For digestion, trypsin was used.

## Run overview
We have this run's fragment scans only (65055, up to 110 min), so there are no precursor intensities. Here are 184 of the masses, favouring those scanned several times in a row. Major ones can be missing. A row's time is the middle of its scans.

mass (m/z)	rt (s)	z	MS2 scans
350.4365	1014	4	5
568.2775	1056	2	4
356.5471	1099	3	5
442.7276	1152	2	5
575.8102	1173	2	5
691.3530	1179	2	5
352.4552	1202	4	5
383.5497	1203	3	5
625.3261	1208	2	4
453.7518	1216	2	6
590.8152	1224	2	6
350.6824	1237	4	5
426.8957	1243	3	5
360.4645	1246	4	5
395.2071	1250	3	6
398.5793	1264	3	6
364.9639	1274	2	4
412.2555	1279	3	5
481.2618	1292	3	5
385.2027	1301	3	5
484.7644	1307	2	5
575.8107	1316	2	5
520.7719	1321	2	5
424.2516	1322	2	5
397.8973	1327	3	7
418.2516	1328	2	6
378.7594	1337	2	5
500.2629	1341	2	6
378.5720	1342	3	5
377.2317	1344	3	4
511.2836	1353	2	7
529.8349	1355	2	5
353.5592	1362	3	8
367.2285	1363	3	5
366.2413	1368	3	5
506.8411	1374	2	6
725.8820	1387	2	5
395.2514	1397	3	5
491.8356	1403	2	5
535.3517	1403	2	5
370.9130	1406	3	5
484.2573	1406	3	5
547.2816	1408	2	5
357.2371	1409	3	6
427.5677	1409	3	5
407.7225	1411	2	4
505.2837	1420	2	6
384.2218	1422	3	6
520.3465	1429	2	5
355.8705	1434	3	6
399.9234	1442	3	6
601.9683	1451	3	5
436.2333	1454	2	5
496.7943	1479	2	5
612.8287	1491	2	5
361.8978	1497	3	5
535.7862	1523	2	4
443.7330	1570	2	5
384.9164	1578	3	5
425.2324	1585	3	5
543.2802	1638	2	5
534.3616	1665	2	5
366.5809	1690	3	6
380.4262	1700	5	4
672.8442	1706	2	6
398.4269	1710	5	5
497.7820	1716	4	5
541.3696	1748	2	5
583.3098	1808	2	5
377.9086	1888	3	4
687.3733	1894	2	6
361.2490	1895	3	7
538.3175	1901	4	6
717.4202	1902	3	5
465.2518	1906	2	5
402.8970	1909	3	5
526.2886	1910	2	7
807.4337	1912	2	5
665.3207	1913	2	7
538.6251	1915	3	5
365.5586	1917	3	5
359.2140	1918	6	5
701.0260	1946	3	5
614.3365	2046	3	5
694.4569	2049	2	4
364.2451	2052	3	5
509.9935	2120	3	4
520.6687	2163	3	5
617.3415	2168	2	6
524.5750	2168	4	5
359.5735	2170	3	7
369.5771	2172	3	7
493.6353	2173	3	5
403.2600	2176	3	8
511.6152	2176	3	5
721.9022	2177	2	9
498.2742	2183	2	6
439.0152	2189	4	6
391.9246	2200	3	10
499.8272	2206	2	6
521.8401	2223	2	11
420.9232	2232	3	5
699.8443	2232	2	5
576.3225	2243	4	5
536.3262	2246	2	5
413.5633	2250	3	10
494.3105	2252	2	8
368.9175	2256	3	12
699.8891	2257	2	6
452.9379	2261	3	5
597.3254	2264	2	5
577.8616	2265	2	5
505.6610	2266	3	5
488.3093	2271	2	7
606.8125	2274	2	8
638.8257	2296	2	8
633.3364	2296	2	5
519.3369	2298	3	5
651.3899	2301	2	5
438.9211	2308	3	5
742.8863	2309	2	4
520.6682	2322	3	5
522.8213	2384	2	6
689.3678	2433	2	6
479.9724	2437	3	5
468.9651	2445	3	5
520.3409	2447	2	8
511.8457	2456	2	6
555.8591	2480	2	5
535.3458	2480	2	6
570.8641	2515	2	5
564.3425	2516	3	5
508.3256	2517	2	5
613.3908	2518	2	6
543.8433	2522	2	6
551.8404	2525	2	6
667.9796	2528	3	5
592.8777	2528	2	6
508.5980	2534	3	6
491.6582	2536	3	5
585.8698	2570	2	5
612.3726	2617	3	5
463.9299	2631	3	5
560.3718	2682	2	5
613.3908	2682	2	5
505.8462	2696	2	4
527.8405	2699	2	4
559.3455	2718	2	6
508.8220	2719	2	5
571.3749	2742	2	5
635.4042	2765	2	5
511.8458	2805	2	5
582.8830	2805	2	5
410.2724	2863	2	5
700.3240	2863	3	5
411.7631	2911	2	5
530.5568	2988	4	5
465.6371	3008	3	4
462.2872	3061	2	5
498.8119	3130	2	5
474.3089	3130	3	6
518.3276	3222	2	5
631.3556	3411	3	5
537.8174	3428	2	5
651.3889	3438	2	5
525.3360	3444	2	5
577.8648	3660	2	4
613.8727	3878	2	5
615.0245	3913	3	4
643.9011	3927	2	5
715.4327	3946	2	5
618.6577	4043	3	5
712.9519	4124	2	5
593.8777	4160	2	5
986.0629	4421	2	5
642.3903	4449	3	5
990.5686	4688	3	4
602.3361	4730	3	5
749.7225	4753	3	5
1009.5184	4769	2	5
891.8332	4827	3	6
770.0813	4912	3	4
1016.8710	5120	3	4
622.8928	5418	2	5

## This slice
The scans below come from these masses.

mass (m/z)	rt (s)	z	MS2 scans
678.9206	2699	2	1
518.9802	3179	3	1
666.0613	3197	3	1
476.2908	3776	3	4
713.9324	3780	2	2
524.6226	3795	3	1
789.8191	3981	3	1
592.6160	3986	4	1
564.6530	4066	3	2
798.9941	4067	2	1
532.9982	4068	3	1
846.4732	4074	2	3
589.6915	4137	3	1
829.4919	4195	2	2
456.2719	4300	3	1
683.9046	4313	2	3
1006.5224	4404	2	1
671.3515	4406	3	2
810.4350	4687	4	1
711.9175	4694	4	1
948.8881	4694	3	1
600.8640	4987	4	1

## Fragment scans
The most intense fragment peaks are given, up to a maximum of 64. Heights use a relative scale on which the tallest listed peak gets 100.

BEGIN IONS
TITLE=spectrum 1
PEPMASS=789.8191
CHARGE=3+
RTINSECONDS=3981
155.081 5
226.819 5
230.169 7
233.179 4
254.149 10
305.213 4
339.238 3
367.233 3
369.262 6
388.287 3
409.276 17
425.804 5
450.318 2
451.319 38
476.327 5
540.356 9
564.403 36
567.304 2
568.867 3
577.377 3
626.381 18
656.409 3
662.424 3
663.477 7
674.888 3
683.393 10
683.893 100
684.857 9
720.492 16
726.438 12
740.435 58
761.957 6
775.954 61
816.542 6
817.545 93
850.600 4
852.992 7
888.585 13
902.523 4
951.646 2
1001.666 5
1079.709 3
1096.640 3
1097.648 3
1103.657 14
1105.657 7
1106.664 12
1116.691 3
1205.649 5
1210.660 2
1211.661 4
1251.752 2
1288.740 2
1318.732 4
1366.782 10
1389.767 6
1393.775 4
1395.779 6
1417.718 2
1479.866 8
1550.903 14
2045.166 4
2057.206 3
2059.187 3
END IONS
Fragment assignments: 451.319 is y1 +K[+304.2071], 564.403 is y2 +L, 663.477 is y3 +V, 720.492 is y4 +G, 817.545 is y5 +P, 409.276 is y5^2, 888.585 is y6 +A, 1001.666 is y7 +L, 1116.691 is y8 +D, 1288.740 is y10 +GD, 369.262 is b1^2 +[+304.2071]-K[+304.2071], 850.600 is b2 +I, 425.804 is b2^2, 951.646 is b3 +T, 476.327 is b3^2, 1079.709 is b4 +Q, 540.356 is b4^2, 568.867 is b5^2 +G, 1251.752 is b6 +D, 626.381 is b6^2, 1366.782 is b7 +D, 683.893 is b7^2, 1479.866 is b8 +L, 740.435 is b8^2, 1550.903 is b9 +A, 775.954 is b9^2, 852.992 is b11^2 +PG, 902.523 is b12^2 +V, 674.888 is b7-H2O^2, 155.081 is PG internal, 254.149 is PGV internal, 367.233 is PGVL internal, 305.213 is whole tag
Top hit: [+304.2071]-K[+304.2071]ITQGDDLAPGVLK[+304.2071], probability 0.99

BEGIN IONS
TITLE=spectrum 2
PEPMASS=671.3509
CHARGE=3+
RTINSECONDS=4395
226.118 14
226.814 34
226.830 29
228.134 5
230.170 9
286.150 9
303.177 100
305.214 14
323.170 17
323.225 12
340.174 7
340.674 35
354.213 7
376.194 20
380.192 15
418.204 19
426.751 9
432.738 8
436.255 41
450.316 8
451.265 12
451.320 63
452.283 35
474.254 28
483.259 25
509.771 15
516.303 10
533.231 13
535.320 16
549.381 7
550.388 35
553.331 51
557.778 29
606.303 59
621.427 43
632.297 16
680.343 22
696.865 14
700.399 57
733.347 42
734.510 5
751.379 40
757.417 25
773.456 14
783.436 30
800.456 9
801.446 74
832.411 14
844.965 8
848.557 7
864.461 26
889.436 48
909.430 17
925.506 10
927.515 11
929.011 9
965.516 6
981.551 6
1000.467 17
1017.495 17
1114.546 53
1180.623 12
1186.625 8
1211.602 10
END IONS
Fragment assignments: 303.177 is y2 +QR, 418.204 is y3 +D, 533.231 is y4 +D, 632.297 is y5 +V, 733.347 is y6 +T, 832.411 is y7 +V, 889.436 is y8 +G, 1017.495 is y9 +Q, 1114.546 is y10 +P, 557.778 is y10^2, 1211.602 is y11 +P, 606.303 is y11^2, 452.283 is b1 +[+304.2071]-F, 553.331 is b2 +T, 700.399 is b3 +F, 801.446 is b4 +T, 1180.623 is b8, 286.150 is y2-NH3, 1000.467 is y9-NH3, 535.320 is b2-H2O, 783.436 is b4-H2O, 773.456 is a4, 226.118 is PQ internal, 323.170 is PPQ internal, 380.192 is PPQG internal, 483.259 is PQGVT internal, 305.214 is whole tag
Top hit: [+304.2071]-FTFTPPQGVTVDDQR, probability 0.99
Likely also present: [+304.2071]-MPM[+15.9949]AITAENLAVK[+304.2071]/3 at m/z 671.72, with 451.320 is y1, 550.388 is y2, 621.427 is y3, 680.343 is b3, 734.510 is y4, 751.379 is b4, 848.557 is y5, 864.461 is b5, 965.516 is b6

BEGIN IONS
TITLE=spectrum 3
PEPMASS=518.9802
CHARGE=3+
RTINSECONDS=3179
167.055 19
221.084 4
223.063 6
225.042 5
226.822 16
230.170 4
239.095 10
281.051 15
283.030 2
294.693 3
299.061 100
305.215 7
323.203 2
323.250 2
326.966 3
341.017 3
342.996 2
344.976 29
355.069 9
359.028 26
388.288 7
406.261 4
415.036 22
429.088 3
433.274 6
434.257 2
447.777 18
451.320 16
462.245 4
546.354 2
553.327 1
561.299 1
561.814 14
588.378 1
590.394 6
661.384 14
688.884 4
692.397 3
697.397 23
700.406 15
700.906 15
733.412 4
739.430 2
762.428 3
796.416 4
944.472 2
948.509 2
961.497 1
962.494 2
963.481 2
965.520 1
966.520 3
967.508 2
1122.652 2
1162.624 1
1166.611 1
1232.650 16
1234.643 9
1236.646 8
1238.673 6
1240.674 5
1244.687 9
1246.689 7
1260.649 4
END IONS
Fragment assignments: 451.320 is y1 +K[+304.2071], 447.777 is y4^2 +TWR, 1122.652 is y6 +LD, 433.274 is b1 +[+304.2071]-Q, 546.354 is b2 +L, 661.384 is b3 +D, 762.428 is b4 +T, 948.509 is b5 +W, 590.394 is y2-NH3, 553.327 is y6-NH3^2, 305.215 is whole tag
Top hit: [+304.2071]-QLDTWRK[+304.2071], probability 0.90

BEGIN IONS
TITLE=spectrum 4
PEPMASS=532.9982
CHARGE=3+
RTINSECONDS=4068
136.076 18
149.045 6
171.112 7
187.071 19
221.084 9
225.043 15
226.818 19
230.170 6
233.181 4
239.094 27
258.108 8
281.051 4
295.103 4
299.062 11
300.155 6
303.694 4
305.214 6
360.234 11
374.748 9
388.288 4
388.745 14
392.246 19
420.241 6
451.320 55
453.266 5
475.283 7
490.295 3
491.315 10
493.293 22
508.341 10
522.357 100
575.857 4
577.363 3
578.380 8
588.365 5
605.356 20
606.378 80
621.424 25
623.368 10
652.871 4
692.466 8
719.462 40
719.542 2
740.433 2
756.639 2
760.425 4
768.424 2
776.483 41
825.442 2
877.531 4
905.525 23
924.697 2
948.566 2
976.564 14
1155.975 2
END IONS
Fragment assignments: 451.320 is y1 +K[+304.2071], 522.357 is y2 +A, 621.424 is y3 +V, 692.466 is y4 +A, 392.246 is b1 +[+304.2071]-S, 493.293 is b2 +T, 606.378 is b3 +L, 719.462 is b4 +L, 776.483 is b5 +G, 905.525 is b6 +E, 976.564 is b7 +A, 475.283 is b2-H2O, 588.365 is b3-H2O, 578.380 is a3, 877.531 is a6, 948.566 is a7, 171.112 is LG internal, 187.071 is GE internal, 258.108 is GEA internal, 300.155 is LGE internal, 305.214 is whole tag
Top hit: [+304.2071]-STLLGEAVAK[+304.2071], probability 0.99

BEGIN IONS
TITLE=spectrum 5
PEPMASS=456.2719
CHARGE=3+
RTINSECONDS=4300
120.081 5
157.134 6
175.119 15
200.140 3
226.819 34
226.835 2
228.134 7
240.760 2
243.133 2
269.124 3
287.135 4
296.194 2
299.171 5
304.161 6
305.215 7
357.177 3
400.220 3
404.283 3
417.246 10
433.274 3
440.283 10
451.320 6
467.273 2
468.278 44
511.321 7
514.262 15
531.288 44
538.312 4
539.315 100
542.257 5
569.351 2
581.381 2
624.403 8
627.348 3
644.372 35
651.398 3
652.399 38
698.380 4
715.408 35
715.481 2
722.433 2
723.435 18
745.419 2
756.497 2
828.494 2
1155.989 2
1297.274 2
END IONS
Fragment assignments: 175.119 is y1 +R, 304.161 is y2 +E, 417.246 is y3 +L, 531.288 is y4 +N, 644.372 is y5 +L, 715.408 is y6 +A, 828.494 is y7 +I, 468.278 is b1 +[+304.2071]-Y, 539.315 is b2 +A, 652.399 is b3 +I, 723.435 is b4 +A, 287.135 is y2-NH3, 400.220 is y3-NH3, 514.262 is y4-NH3, 627.348 is y5-NH3, 698.380 is y6-NH3, 440.283 is a1, 511.321 is a2, 624.403 is a3, 200.140 is LN-CO internal, 228.134 is LN internal, 243.133 is LE internal, 299.171 is ALN internal, 357.177 is NLE internal, 305.215 is whole tag
Top hit: [+304.2071]-YAIALNLER, probability 0.99

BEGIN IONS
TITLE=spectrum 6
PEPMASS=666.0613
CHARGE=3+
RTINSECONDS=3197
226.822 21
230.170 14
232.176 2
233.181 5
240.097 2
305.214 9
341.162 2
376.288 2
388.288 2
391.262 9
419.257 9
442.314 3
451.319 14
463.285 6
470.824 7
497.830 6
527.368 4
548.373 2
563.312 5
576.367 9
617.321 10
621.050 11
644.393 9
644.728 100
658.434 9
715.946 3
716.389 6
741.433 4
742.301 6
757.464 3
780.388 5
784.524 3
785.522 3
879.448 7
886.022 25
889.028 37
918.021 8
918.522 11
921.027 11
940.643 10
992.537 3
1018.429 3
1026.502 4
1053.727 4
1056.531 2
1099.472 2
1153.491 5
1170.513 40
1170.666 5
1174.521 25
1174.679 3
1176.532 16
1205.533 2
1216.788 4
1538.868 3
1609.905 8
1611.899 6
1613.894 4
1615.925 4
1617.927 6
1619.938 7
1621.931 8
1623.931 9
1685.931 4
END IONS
Fragment assignments: 451.319 is y1 +K[+304.2071], 442.314 is y2^2 +K[+304.2071], 940.643 is y3 +G, 470.824 is y3^2, 1053.727 is y4 +L, 527.368 is y4^2, 1216.788 is y5 +Y, 658.434 is y6^2 +V, 715.946 is y7^2 +D, 419.257 is b1 +[+304.2071]-N, 780.388 is b4 +M[+15.9949]DV, 1056.531 is b6 +YL, 617.321 is b3-CH4SO, 716.389 is b4-CH4SO, 879.448 is b5-CH4SO, 992.537 is b6-CH4SO, 391.262 is a1, 644.728 is prec-CH4SO^3, 305.214 is whole tag
Top hit: [+304.2071]-NM[+15.9949]DVYLGK[+304.2071]K[+304.2071], probability 0.90

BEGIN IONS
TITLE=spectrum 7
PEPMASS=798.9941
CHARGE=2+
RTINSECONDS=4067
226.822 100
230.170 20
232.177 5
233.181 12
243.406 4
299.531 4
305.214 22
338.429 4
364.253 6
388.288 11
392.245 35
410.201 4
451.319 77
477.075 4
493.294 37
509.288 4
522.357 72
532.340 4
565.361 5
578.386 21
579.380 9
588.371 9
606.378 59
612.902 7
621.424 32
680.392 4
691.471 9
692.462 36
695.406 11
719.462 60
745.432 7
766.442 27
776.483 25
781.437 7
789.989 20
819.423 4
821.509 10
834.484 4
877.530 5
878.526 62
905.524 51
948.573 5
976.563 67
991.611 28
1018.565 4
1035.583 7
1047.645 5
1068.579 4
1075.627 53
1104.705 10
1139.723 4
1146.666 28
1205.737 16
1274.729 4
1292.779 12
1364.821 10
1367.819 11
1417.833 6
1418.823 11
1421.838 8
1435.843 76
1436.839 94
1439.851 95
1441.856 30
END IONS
The same neutral mass as scan 4, at another charge and at about the same time. Recurring here: that scan's b4, b5, b6, b7, y1, y2, y3 and y4.
Fragment assignments: 451.319 is y1 +K[+304.2071], 522.357 is y2 +A, 621.424 is y3 +V, 692.462 is y4 +A, 821.509 is y5 +E, 878.526 is y6 +G, 991.611 is y7 +L, 1205.737 is y9 +TL, 392.245 is b1 +[+304.2071]-S, 493.294 is b2 +T, 606.378 is b3 +L, 719.462 is b4 +L, 776.483 is b5 +G, 905.524 is b6 +E, 976.563 is b7 +A, 1075.627 is b8 +V, 1146.666 is b9 +A, 588.371 is b3-H2O, 364.253 is a1, 578.386 is a3, 691.471 is a4, 877.530 is a6, 948.573 is a7, 789.989 is prec-H2O^2, 305.214 is whole tag
Top hit: [+304.2071]-STLLGEAVAK[+304.2071], probability 0.99
Likely also present: [+304.2071]-LNYAPTAYQSSLTDNK[+304.2071]/3 at m/z 798.76, with 532.340 is b2, 565.361 is y2, 680.392 is y3, 695.406 is b3, 766.442 is b4, 781.437 is y4, 1035.583 is b7, 1068.579 is y7

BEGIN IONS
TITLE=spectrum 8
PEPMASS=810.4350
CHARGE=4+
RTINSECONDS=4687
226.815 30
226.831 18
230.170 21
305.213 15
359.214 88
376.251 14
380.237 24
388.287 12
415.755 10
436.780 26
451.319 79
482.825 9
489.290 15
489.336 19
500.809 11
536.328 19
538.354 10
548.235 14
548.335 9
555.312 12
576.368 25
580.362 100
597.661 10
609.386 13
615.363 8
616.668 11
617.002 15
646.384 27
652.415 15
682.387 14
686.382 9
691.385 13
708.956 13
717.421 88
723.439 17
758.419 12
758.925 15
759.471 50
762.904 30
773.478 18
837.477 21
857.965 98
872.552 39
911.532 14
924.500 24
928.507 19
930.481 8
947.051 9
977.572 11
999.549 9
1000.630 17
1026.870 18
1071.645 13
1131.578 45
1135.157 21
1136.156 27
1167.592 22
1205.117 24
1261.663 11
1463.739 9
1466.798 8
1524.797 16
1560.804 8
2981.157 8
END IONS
Fragment assignments: 451.319 is y1 +K[+304.2071], 580.362 is y2 +E, 717.421 is y3 +H, 359.214 is y3^2, 415.755 is y4^2 +L, 977.572 is y5 +F, 489.290 is y5^2, 1524.797 is y10, 762.904 is y10^2, 691.385 is y12^3 +K[+304.2071]D, 376.251 is b1 +[+304.2071]-A, 489.336 is b2 +L, 576.368 is b3 +S, 723.439 is b4 +F, 837.477 is b5 +N, 1167.592 is b8 +SQD, 857.965 is b10^2 +K[+304.2071]D, 1131.578 is b15^2, 1205.117 is b16^2 +F, 1261.663 is b17^2 +L, 548.235 is PTSFD internal, 548.335 is DK[+304.2071] internal, 305.213 is whole tag
Top hit: [+304.2071]-ALSFNSQDK[+304.2071]DPTSFDFLHEK[+304.2071], probability 0.99

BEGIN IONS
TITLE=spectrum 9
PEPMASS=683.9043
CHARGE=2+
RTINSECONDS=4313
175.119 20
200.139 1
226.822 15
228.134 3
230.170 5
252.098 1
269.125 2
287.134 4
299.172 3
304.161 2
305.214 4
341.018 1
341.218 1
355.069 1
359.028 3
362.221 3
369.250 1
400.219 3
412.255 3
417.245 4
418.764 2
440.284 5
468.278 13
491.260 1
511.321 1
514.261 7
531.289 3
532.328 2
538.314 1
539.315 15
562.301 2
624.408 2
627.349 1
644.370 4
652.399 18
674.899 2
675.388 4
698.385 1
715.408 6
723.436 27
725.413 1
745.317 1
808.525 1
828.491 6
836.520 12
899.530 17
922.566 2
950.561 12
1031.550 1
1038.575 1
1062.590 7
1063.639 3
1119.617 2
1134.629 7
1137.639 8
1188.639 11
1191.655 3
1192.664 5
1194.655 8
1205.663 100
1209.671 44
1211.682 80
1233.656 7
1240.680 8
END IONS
The same neutral mass as scan 5, in a different charge state and at about the same time. Recurring here: scan 5's b4, y1, y2, y3, y4, y5, y6 and y7.
Fragment assignments: 175.119 is y1 +R, 304.161 is y2 +E, 417.245 is y3 +L, 531.289 is y4 +N, 644.370 is y5 +L, 715.408 is y6 +A, 828.491 is y7 +I, 899.530 is y8 +A, 468.278 is b1 +[+304.2071]-Y, 539.315 is b2 +A, 652.399 is b3 +I, 723.436 is b4 +A, 836.520 is b5 +L, 950.561 is b6 +N, 1063.639 is b7 +L, 287.134 is y2-NH3, 400.219 is y3-NH3, 514.261 is y4-NH3, 627.349 is y5-NH3, 698.385 is y6-NH3, 440.284 is a1, 511.321 is a2, 624.408 is a3, 808.525 is a5, 922.566 is a6, 674.899 is prec-H2O^2, 675.388 is prec-NH3^2, 299.172 is ALN internal, 341.218 is LNL internal, 369.250 is AIAL internal, 412.255 is IALN internal, 305.214 is whole tag
Top hit: [+304.2071]-YAIALNLER, probability 0.99

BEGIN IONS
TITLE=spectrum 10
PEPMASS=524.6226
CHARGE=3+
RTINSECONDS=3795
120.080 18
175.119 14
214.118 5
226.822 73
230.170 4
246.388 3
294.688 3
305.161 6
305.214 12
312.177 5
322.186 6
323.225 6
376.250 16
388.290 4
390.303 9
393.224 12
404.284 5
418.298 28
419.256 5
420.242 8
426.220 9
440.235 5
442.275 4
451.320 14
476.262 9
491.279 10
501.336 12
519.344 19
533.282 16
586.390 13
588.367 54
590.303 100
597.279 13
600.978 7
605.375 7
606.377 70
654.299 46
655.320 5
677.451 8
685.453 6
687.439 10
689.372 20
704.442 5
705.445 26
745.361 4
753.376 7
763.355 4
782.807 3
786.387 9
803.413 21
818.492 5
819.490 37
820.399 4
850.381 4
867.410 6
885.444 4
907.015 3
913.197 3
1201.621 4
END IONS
Fragment assignments: 175.119 is y1 +R, 322.186 is y2 +F, 393.224 is y3 +A, 597.279 is y5 +GM[+15.9949], 654.299 is y6 +G, 753.376 is y7 +V, 867.410 is y8 +N, 418.298 is b1 +[+304.2071]-I, 519.344 is b2 +T, 606.377 is b3 +S, 705.445 is b4 +V, 819.490 is b5 +N, 305.161 is y2-NH3, 476.262 is y4-CH4SO, 533.282 is y5-CH4SO, 590.303 is y6-CH4SO, 689.372 is y7-CH4SO, 803.413 is y8-CH4SO, 850.381 is y8-NH3, 501.336 is b2-H2O, 588.367 is b3-H2O, 687.439 is b4-H2O, 390.303 is a1, 677.451 is a4, 214.118 is VN internal, 120.080 is imm. F, 305.214 is whole tag
Top hit: [+304.2071]-ITSVNVGGM[+15.9949]AFR, probability 0.99

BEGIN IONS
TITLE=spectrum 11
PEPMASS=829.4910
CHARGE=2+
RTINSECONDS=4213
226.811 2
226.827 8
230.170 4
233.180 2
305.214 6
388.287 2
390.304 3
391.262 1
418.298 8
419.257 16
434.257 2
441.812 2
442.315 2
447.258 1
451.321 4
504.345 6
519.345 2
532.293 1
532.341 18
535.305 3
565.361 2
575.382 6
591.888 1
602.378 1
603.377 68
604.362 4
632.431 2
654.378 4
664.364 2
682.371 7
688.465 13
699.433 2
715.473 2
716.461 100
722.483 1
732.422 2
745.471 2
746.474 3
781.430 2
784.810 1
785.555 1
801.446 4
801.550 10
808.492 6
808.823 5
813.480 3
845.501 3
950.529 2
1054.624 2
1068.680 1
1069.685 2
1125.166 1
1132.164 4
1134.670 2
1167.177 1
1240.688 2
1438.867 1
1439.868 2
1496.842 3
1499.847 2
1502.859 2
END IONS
Fragment assignments: 451.321 is y1 +K[+304.2071], 565.361 is y2 +N, 813.480 is y4 +TF, 1054.624 is y7 +GAI, 1240.688 is y9 +AD, 418.298 is b1 +[+304.2071]-I, 604.362 is b3 +AD, 732.422 is b5 +GA, 845.501 is b6 +I, 390.304 is a1, 305.214 is whole tag
Top hit: [+304.2071]-IADGAITFNK[+304.2071], probability 0.90
Likely also present: [+304.2071]-ITLNM[+15.9949]GVGEAIADK[+304.2071]K[+304.2071]/3 at m/z 830.16, with 519.345 is b2, 632.431 is b3, 746.474 is b4, 950.529 is b6, 1069.685 is y4, 1439.868 is y8

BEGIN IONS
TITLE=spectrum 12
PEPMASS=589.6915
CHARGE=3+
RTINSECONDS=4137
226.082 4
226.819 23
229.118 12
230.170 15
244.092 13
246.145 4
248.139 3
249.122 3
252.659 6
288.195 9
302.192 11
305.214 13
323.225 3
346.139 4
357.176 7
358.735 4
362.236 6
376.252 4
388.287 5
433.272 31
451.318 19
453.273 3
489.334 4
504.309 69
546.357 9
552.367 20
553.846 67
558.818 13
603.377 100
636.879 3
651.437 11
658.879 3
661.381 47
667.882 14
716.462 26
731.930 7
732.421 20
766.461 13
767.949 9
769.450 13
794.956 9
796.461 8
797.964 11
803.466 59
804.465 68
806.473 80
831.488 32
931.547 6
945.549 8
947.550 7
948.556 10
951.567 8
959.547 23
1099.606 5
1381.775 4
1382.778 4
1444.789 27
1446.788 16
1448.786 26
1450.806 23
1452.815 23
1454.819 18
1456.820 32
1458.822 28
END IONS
Fragment assignments: 451.318 is y1 +K[+304.2071], 552.367 is y2 +T, 651.437 is y3 +V, 766.461 is y4 +D, 553.846 is y7^2 +ALR, 362.236 is b1 +[+304.2071]-G, 433.272 is b2 +A, 546.357 is b3 +L, 661.381 is b4 +D, 732.421 is b5 +A, 558.818 is b8^2 +LRD, 658.879 is b10^2 +VT, 453.273 is y5-NH3^2, 1099.606 is b8-NH3, 305.214 is whole tag
Top hit: [+304.2071]-GALDALRDVTK[+304.2071], probability 0.99

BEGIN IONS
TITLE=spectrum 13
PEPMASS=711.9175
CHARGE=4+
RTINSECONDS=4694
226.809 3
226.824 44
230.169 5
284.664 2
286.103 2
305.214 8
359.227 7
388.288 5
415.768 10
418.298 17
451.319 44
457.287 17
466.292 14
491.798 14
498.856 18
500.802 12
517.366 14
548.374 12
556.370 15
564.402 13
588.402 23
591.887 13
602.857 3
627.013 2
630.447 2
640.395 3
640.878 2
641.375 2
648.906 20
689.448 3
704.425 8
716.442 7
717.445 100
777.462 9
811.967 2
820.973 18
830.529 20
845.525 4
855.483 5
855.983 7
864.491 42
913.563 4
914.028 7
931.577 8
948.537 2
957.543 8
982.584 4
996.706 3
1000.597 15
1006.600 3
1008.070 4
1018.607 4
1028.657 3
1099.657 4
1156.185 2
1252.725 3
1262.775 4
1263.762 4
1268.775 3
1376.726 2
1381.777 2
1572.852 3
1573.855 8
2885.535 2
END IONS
Fragment assignments: 451.319 is y1 +K[+304.2071], 564.402 is y2 +L, 996.706 is y3 +K[+304.2071], 498.856 is y3^2, 556.370 is y4^2 +D, 591.887 is y5^2 +A, 648.906 is y6^2 +N, 777.462 is y8^2 +QQ[+0.9840], 820.973 is y9^2 +S, 864.491 is y10^2 +S, 914.028 is y11^2 +V, 957.543 is y12^2 +S, 1008.070 is y13^2 +T, 418.298 is b1 +[+304.2071]-L, 517.366 is b2 +V, 588.402 is b3 +A, 717.445 is b4 +E, 830.529 is b5 +I, 931.577 is b6 +T, 1018.607 is b7 +S, 640.395 is y6-NH3^2, 704.425 is y7-H2O^2, 811.967 is y9-H2O^2, 855.483 is y10-H2O^2, 855.983 is y10-NH3^2, 948.537 is y12-H2O^2, 913.563 is b6-H2O, 1000.597 is b7-H2O, 1099.657 is b8-H2O, 689.448 is a4, 305.214 is whole tag
Top hit: [+304.2071]-LVAEITSVSSQQ[+0.9840]NADK[+304.2071]LK[+304.2071], probability 0.45; or [+304.2071]-LVAEITSVSSQ[+0.9840]QNADK[+304.2071]LK[+304.2071], probability 0.35; or [+304.2071]-LVAEITSVSSQQN[+0.9840]ADK[+304.2071]LK[+304.2071], probability 0.20
Positional isomers that this scan does not fully resolve.

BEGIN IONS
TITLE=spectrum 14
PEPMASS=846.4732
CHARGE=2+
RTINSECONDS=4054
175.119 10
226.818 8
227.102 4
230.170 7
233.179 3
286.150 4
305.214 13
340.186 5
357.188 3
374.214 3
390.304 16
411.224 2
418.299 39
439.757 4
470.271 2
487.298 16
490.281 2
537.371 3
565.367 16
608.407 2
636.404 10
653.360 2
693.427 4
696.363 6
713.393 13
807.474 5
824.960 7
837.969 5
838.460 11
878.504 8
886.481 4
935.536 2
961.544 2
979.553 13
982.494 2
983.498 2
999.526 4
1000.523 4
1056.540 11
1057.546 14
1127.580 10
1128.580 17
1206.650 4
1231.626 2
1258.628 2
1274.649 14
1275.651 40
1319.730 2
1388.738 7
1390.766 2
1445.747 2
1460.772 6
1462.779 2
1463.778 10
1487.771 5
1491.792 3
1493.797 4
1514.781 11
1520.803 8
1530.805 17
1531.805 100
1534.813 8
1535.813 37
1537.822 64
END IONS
Fragment assignments: 175.119 is y1 +R, 374.214 is y3 +AQ, 487.298 is y4 +L, 713.393 is y6 +PE, 999.526 is y9 +NAT, 1056.540 is y10 +G, 1127.580 is y11 +A, 1274.649 is y12 +F, 418.299 is b1 +[+304.2071]-L, 565.367 is b2 +F, 636.404 is b3 +A, 693.427 is b4 +G, 807.474 is b5 +N, 878.504 is b6 +A, 979.553 is b7 +T, 286.150 is y2-NH3, 357.188 is y3-NH3, 470.271 is y4-NH3, 696.363 is y6-NH3, 982.494 is y9-NH3, 961.544 is b7-H2O, 390.304 is a1, 537.371 is a2, 608.407 is a3, 340.186 is PEL internal, 411.224 is PELA internal, 305.214 is whole tag, 983.498 is y9-NH3 M+1, 1000.523 is y9 M+1, 1057.546 is y10 M+1
Top hit: [+304.2071]-LFAGNATPELAQR, probability 0.99

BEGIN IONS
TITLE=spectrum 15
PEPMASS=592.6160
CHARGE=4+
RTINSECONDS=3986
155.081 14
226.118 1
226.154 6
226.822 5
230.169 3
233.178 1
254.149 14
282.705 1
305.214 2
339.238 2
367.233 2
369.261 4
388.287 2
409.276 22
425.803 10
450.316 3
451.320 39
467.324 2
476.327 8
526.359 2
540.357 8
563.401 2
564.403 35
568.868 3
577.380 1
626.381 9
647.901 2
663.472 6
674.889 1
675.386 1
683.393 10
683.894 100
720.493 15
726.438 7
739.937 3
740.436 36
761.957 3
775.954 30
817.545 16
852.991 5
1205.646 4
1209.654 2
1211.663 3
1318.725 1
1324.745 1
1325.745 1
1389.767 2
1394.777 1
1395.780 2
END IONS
Same neutral mass as scan 1, at another charge and at about the same time. Shared peaks include that scan's b9^2, b11^2, y1, y2, y3, y4, y5 and y5^2.
Fragment assignments: 451.320 is y1 +K[+304.2071], 564.403 is y2 +L, 282.705 is y2^2, 663.472 is y3 +V, 720.493 is y4 +G, 817.545 is y5 +P, 409.276 is y5^2, 369.261 is b1^2 +[+304.2071]-K[+304.2071], 425.803 is b2^2 +I, 476.327 is b3^2 +T, 540.357 is b4^2 +Q, 568.868 is b5^2 +G, 626.381 is b6^2 +D, 683.894 is b7^2 +D, 740.436 is b8^2 +L, 775.954 is b9^2 +A, 852.991 is b11^2 +PG, 467.324 is b3-H2O^2, 674.889 is b7-H2O^2, 675.386 is b7-NH3^2, 155.081 is PG internal, 226.118 is APG internal, 254.149 is PGV internal, 367.233 is PGVL internal, 305.214 is whole tag
Top hit: [+304.2071]-K[+304.2071]ITQGDDLAPGVLK[+304.2071], probability 0.99

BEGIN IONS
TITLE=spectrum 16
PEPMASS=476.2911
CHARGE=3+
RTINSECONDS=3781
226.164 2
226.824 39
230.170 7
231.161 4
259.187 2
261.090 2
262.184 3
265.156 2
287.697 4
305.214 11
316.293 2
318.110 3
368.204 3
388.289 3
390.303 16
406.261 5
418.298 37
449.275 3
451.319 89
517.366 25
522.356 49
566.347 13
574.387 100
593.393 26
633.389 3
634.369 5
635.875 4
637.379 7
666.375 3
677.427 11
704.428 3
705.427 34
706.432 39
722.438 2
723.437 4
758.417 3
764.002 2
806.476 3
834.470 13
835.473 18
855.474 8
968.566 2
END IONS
Fragment assignments: 451.319 is y1 +K[+304.2071], 226.164 is y1^2, 522.356 is y2 +A, 593.393 is y3 +A, 722.438 is y4 +E, 418.298 is b1 +[+304.2071]-L, 517.366 is b2 +V, 574.387 is b3 +G, 705.427 is b4 +M, 834.470 is b5 +E, 704.428 is y4-H2O, 835.473 is y5-H2O, 390.303 is a1, 806.476 is a5, 261.090 is ME internal, 318.110 is GME internal, 305.214 is whole tag
Top hit: [+304.2071]-LVGMEAAK[+304.2071], probability 0.99

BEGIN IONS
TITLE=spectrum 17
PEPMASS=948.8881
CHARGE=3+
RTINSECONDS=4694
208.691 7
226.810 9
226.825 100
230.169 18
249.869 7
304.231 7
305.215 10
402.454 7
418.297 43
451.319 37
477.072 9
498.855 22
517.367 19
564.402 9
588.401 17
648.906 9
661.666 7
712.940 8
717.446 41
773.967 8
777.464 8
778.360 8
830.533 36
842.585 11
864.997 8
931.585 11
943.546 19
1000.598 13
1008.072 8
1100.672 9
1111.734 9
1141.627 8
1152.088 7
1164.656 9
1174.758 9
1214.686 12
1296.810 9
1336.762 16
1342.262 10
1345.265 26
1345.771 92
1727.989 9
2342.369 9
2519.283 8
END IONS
Fragment assignments: 451.319 is y1 +K[+304.2071], 564.402 is y2 +L, 498.855 is y3^2 +K[+304.2071], 1111.734 is y4 +D, 1296.810 is y6 +NA, 648.906 is y6^2, 712.940 is y7^2 +Q, 777.464 is y8^2 +Q[+0.9840], 1727.989 is y10 +SS, 1008.072 is y13^2 +TSV, 1164.656 is y16^2 +AEI, 418.297 is b1 +[+304.2071]-L, 517.367 is b2 +V, 588.401 is b3 +A, 717.446 is b4 +E, 830.533 is b5 +I, 931.585 is b6 +T, 1000.598 is b7-H2O, 305.215 is whole tag
Top hit: [+304.2071]-LVAEITSVSSQ[+0.9840]QNADK[+304.2071]LK[+304.2071], probability 0.85; or [+304.2071]-LVAEITSVSSQQ[+0.9840]NADK[+304.2071]LK[+304.2071], probability 0.15
Positional isomers that this scan does not fully resolve.

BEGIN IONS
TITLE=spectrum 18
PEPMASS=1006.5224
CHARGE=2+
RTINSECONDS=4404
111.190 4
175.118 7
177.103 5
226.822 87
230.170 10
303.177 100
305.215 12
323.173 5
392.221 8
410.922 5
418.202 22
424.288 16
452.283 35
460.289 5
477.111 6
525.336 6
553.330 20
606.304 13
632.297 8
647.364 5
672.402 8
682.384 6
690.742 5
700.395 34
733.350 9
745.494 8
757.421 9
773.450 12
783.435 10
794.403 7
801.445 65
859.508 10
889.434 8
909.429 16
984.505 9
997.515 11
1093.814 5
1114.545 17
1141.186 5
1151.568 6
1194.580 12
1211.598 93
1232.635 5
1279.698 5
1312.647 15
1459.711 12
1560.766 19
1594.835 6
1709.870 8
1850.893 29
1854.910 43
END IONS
The same neutral mass as scan 2, at another charge and at about the same time. The peaks in common include that scan's y2, y3, y5, y6, y8, y10, y11 and y11^2.
Fragment assignments: 175.118 is y1 +R, 303.177 is y2 +Q, 418.202 is y3 +D, 632.297 is y5 +VD, 733.350 is y6 +T, 889.434 is y8 +GV, 1114.545 is y10 +PQ, 1211.598 is y11 +P, 606.304 is y11^2, 1312.647 is y12 +T, 1459.711 is y13 +F, 1560.766 is y14 +T, 452.283 is b1 +[+304.2071]-F, 553.330 is b2 +T, 700.395 is b3 +F, 801.445 is b4 +T, 1279.698 is b9, 1594.835 is b12 +TVD, 1709.870 is b13 +D, 1194.580 is y11-NH3, 682.384 is b3-H2O, 783.435 is b4-H2O, 424.288 is a1, 525.336 is a2, 672.402 is a3, 773.450 is a4, 997.515 is prec-H2O^2, 323.173 is PPQ internal, 305.215 is whole tag
Top hit: [+304.2071]-FTFTPPQGVTVDDQR, probability 0.99

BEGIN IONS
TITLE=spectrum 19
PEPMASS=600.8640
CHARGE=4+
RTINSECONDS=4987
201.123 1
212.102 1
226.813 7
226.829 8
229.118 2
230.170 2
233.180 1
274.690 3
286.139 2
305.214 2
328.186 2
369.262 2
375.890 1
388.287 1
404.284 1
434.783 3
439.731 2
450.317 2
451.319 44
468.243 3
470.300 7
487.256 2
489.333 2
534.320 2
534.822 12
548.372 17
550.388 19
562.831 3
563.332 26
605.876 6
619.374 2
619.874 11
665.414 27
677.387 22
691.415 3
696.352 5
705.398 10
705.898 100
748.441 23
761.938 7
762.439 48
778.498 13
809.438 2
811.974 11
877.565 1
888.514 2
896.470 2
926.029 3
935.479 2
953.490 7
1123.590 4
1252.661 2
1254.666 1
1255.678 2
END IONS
Fragment assignments: 451.319 is y1 +K[+304.2071], 550.388 is y2 +V, 665.414 is y3 +D, 778.498 is y4 +L, 877.565 is y5 +V, 369.262 is b1^2 +[+304.2071]-K[+304.2071], 434.783 is b2^2 +M, 470.300 is b3^2 +A, 534.822 is b4^2 +E, 563.332 is b5^2 +G, 619.874 is b6^2 +I, 677.387 is b7^2 +D, 705.898 is b8^2 +G, 762.439 is b9^2 +L, 811.974 is b10^2 +V, 926.029 is b12^2 +LD, 201.123 is ID-CO internal, 229.118 is ID internal, 286.139 is GID internal, 328.186 is VLD internal, 305.214 is whole tag
Top hit: [+304.2071]-K[+304.2071]MAEGIDGLVLDVK[+304.2071], probability 0.99

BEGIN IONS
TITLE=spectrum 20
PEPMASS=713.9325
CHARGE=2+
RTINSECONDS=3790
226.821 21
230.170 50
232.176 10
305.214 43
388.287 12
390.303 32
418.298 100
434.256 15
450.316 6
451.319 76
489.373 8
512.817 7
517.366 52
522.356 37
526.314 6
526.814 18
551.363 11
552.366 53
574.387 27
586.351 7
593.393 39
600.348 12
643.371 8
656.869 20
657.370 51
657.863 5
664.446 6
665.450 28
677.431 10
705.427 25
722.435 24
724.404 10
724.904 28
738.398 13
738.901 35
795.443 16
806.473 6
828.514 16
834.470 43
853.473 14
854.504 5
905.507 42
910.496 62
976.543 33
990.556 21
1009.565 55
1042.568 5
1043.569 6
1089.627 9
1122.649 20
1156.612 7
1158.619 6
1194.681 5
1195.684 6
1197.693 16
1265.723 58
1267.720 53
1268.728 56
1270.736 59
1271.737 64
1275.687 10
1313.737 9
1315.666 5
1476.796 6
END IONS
The same neutral mass as scan 16, in a different charge state and at about the same time. The peaks in common include scan 16's b2, b3, b4, b5, y1, y2, y3 and y4.
Fragment assignments: 451.319 is y1 +K[+304.2071], 522.356 is y2 +A, 593.393 is y3 +A, 722.435 is y4 +E, 853.473 is y5 +M, 910.496 is y6 +G, 1009.565 is y7 +V, 418.298 is b1 +[+304.2071]-L, 517.366 is b2 +V, 574.387 is b3 +G, 705.427 is b4 +M, 834.470 is b5 +E, 905.507 is b6 +A, 976.543 is b7 +A, 390.303 is a1, 489.373 is a2, 677.431 is a4, 806.473 is a5, 305.214 is whole tag
Top hit: [+304.2071]-LVGMEAAK[+304.2071], probability 0.99
Likely also present: [+304.2071]-EK[+304.2071]GEFNYLTK[+304.2071]/3 at m/z 714.42, with 552.366 is y2, 665.450 is y3, 828.514 is y4, 1089.627 is y6, 1275.687 is y8, 1313.737 is b6, 1476.796 is b7

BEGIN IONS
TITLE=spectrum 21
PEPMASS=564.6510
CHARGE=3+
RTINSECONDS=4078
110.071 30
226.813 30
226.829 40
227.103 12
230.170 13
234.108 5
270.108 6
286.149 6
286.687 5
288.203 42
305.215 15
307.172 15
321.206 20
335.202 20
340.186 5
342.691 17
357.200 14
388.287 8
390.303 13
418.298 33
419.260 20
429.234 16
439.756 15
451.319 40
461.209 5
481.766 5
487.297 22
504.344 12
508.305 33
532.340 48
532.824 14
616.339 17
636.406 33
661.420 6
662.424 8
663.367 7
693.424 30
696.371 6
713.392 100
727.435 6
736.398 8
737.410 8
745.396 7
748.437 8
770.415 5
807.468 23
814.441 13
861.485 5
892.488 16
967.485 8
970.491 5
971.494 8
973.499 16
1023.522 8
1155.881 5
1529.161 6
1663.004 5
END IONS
Same neutral mass as scan 14, at another charge and at about the same time. Recurring here: scan 14's b1, b3, b4, b5, y4 and y6.
Fragment assignments: 487.297 is y4, 616.339 is y5 +E, 713.392 is y6 +P, 357.200 is y6^2, 814.441 is y7 +T, 418.298 is b1 +[+304.2071]-L, 636.406 is b3 +FA, 693.424 is b4 +G, 807.468 is b5 +N, 286.149 is y2-NH3, 696.371 is y6-NH3, 861.485 is b6-NH3, 390.303 is a1, 340.186 is PEL internal, 305.215 is whole tag
Top hit: [+304.2071]-LFAGNATPELAQR, probability 0.99

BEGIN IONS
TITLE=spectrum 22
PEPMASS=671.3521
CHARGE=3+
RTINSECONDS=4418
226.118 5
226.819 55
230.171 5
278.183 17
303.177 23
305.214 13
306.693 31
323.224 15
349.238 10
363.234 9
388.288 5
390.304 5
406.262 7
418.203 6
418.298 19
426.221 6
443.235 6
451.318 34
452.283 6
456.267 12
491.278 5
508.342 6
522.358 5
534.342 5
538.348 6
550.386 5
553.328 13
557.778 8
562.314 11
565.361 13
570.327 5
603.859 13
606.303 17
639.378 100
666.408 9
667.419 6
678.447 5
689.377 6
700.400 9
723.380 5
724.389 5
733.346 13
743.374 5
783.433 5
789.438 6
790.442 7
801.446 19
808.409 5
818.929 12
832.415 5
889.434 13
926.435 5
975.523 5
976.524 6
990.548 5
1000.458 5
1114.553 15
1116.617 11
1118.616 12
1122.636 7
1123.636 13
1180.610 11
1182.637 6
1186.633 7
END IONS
The same precursor as scan 2 and at about the same time. Shared peaks include scan 2's y2, y3, y6, y7, y8, y10, y10^2 and y11^2.
Fragment assignments: 303.177 is y2 +QR, 418.203 is y3 +D, 733.346 is y6 +TVD, 832.415 is y7 +V, 889.434 is y8 +G, 1114.553 is y10 +PQ, 557.778 is y10^2, 606.303 is y11^2 +P, 452.283 is b1 +[+304.2071]-F, 553.328 is b2 +T, 700.400 is b3 +F, 801.446 is b4 +T, 1000.458 is y9-NH3, 783.433 is b4-H2O, 305.214 is whole tag
Top hit: [+304.2071]-FTFTPPQGVTVDDQR, probability 0.99

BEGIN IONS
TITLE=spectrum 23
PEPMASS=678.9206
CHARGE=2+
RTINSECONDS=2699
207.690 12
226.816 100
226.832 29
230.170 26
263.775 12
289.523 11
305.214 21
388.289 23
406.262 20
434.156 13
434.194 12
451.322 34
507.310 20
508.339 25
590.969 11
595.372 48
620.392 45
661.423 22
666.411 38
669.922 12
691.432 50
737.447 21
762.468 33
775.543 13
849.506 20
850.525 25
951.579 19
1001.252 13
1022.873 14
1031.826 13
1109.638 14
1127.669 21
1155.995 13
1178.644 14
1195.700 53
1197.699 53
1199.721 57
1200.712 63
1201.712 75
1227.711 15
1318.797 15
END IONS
Fragment assignments: 451.322 is y1 +K[+304.2071], 508.339 is y2 +G, 595.372 is y3 +S, 666.411 is y4 +A, 737.447 is y5 +A, 850.525 is y6 +L, 951.579 is y7 +T, 406.262 is b1 +[+304.2071]-T, 507.310 is b2 +T, 620.392 is b3 +L, 691.432 is b4 +A, 762.468 is b5 +A, 849.506 is b6 +S, 669.922 is prec-H2O^2, 305.214 is whole tag
Top hit: [+304.2071]-TTLAASGK[+304.2071], probability 0.99

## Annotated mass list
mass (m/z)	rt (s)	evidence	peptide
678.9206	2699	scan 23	[+304.2071]-TTLAASGK[+304.2071]
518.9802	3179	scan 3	[+304.2071]-QLDTWRK[+304.2071]
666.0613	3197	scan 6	[+304.2071]-NM[+15.9949]DVYLGK[+304.2071]K[+304.2071]
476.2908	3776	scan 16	[+304.2071]-LVGMEAAK[+304.2071]
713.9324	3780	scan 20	[+304.2071]-LVGMEAAK[+304.2071]
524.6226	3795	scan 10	[+304.2071]-ITSVNVGGM[+15.9949]AFR
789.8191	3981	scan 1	[+304.2071]-K[+304.2071]ITQGDDLAPGVLK[+304.2071]
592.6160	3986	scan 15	[+304.2071]-K[+304.2071]ITQGDDLAPGVLK[+304.2071]
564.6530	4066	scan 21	[+304.2071]-LFAGNATPELAQR
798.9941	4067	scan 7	[+304.2071]-STLLGEAVAK[+304.2071]
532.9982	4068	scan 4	[+304.2071]-STLLGEAVAK[+304.2071]
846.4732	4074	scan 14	[+304.2071]-LFAGNATPELAQR
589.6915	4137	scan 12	[+304.2071]-GALDALRDVTK[+304.2071]
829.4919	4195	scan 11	[+304.2071]-IADGAITFNK[+304.2071]
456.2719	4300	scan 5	[+304.2071]-YAIALNLER
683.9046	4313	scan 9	[+304.2071]-YAIALNLER
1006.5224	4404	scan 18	[+304.2071]-FTFTPPQGVTVDDQR
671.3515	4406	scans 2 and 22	[+304.2071]-FTFTPPQGVTVDDQR
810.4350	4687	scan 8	[+304.2071]-ALSFNSQDK[+304.2071]DPTSFDFLHEK[+304.2071]
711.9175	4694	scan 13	[+304.2071]-LVAEITSVSSQQ[+0.9840]NADK[+304.2071]LK[+304.2071] (site uncertain)
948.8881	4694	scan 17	[+304.2071]-LVAEITSVSSQ[+0.9840]QNADK[+304.2071]LK[+304.2071] (site uncertain)
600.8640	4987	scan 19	[+304.2071]-K[+304.2071]MAEGIDGLVLDVK[+304.2071]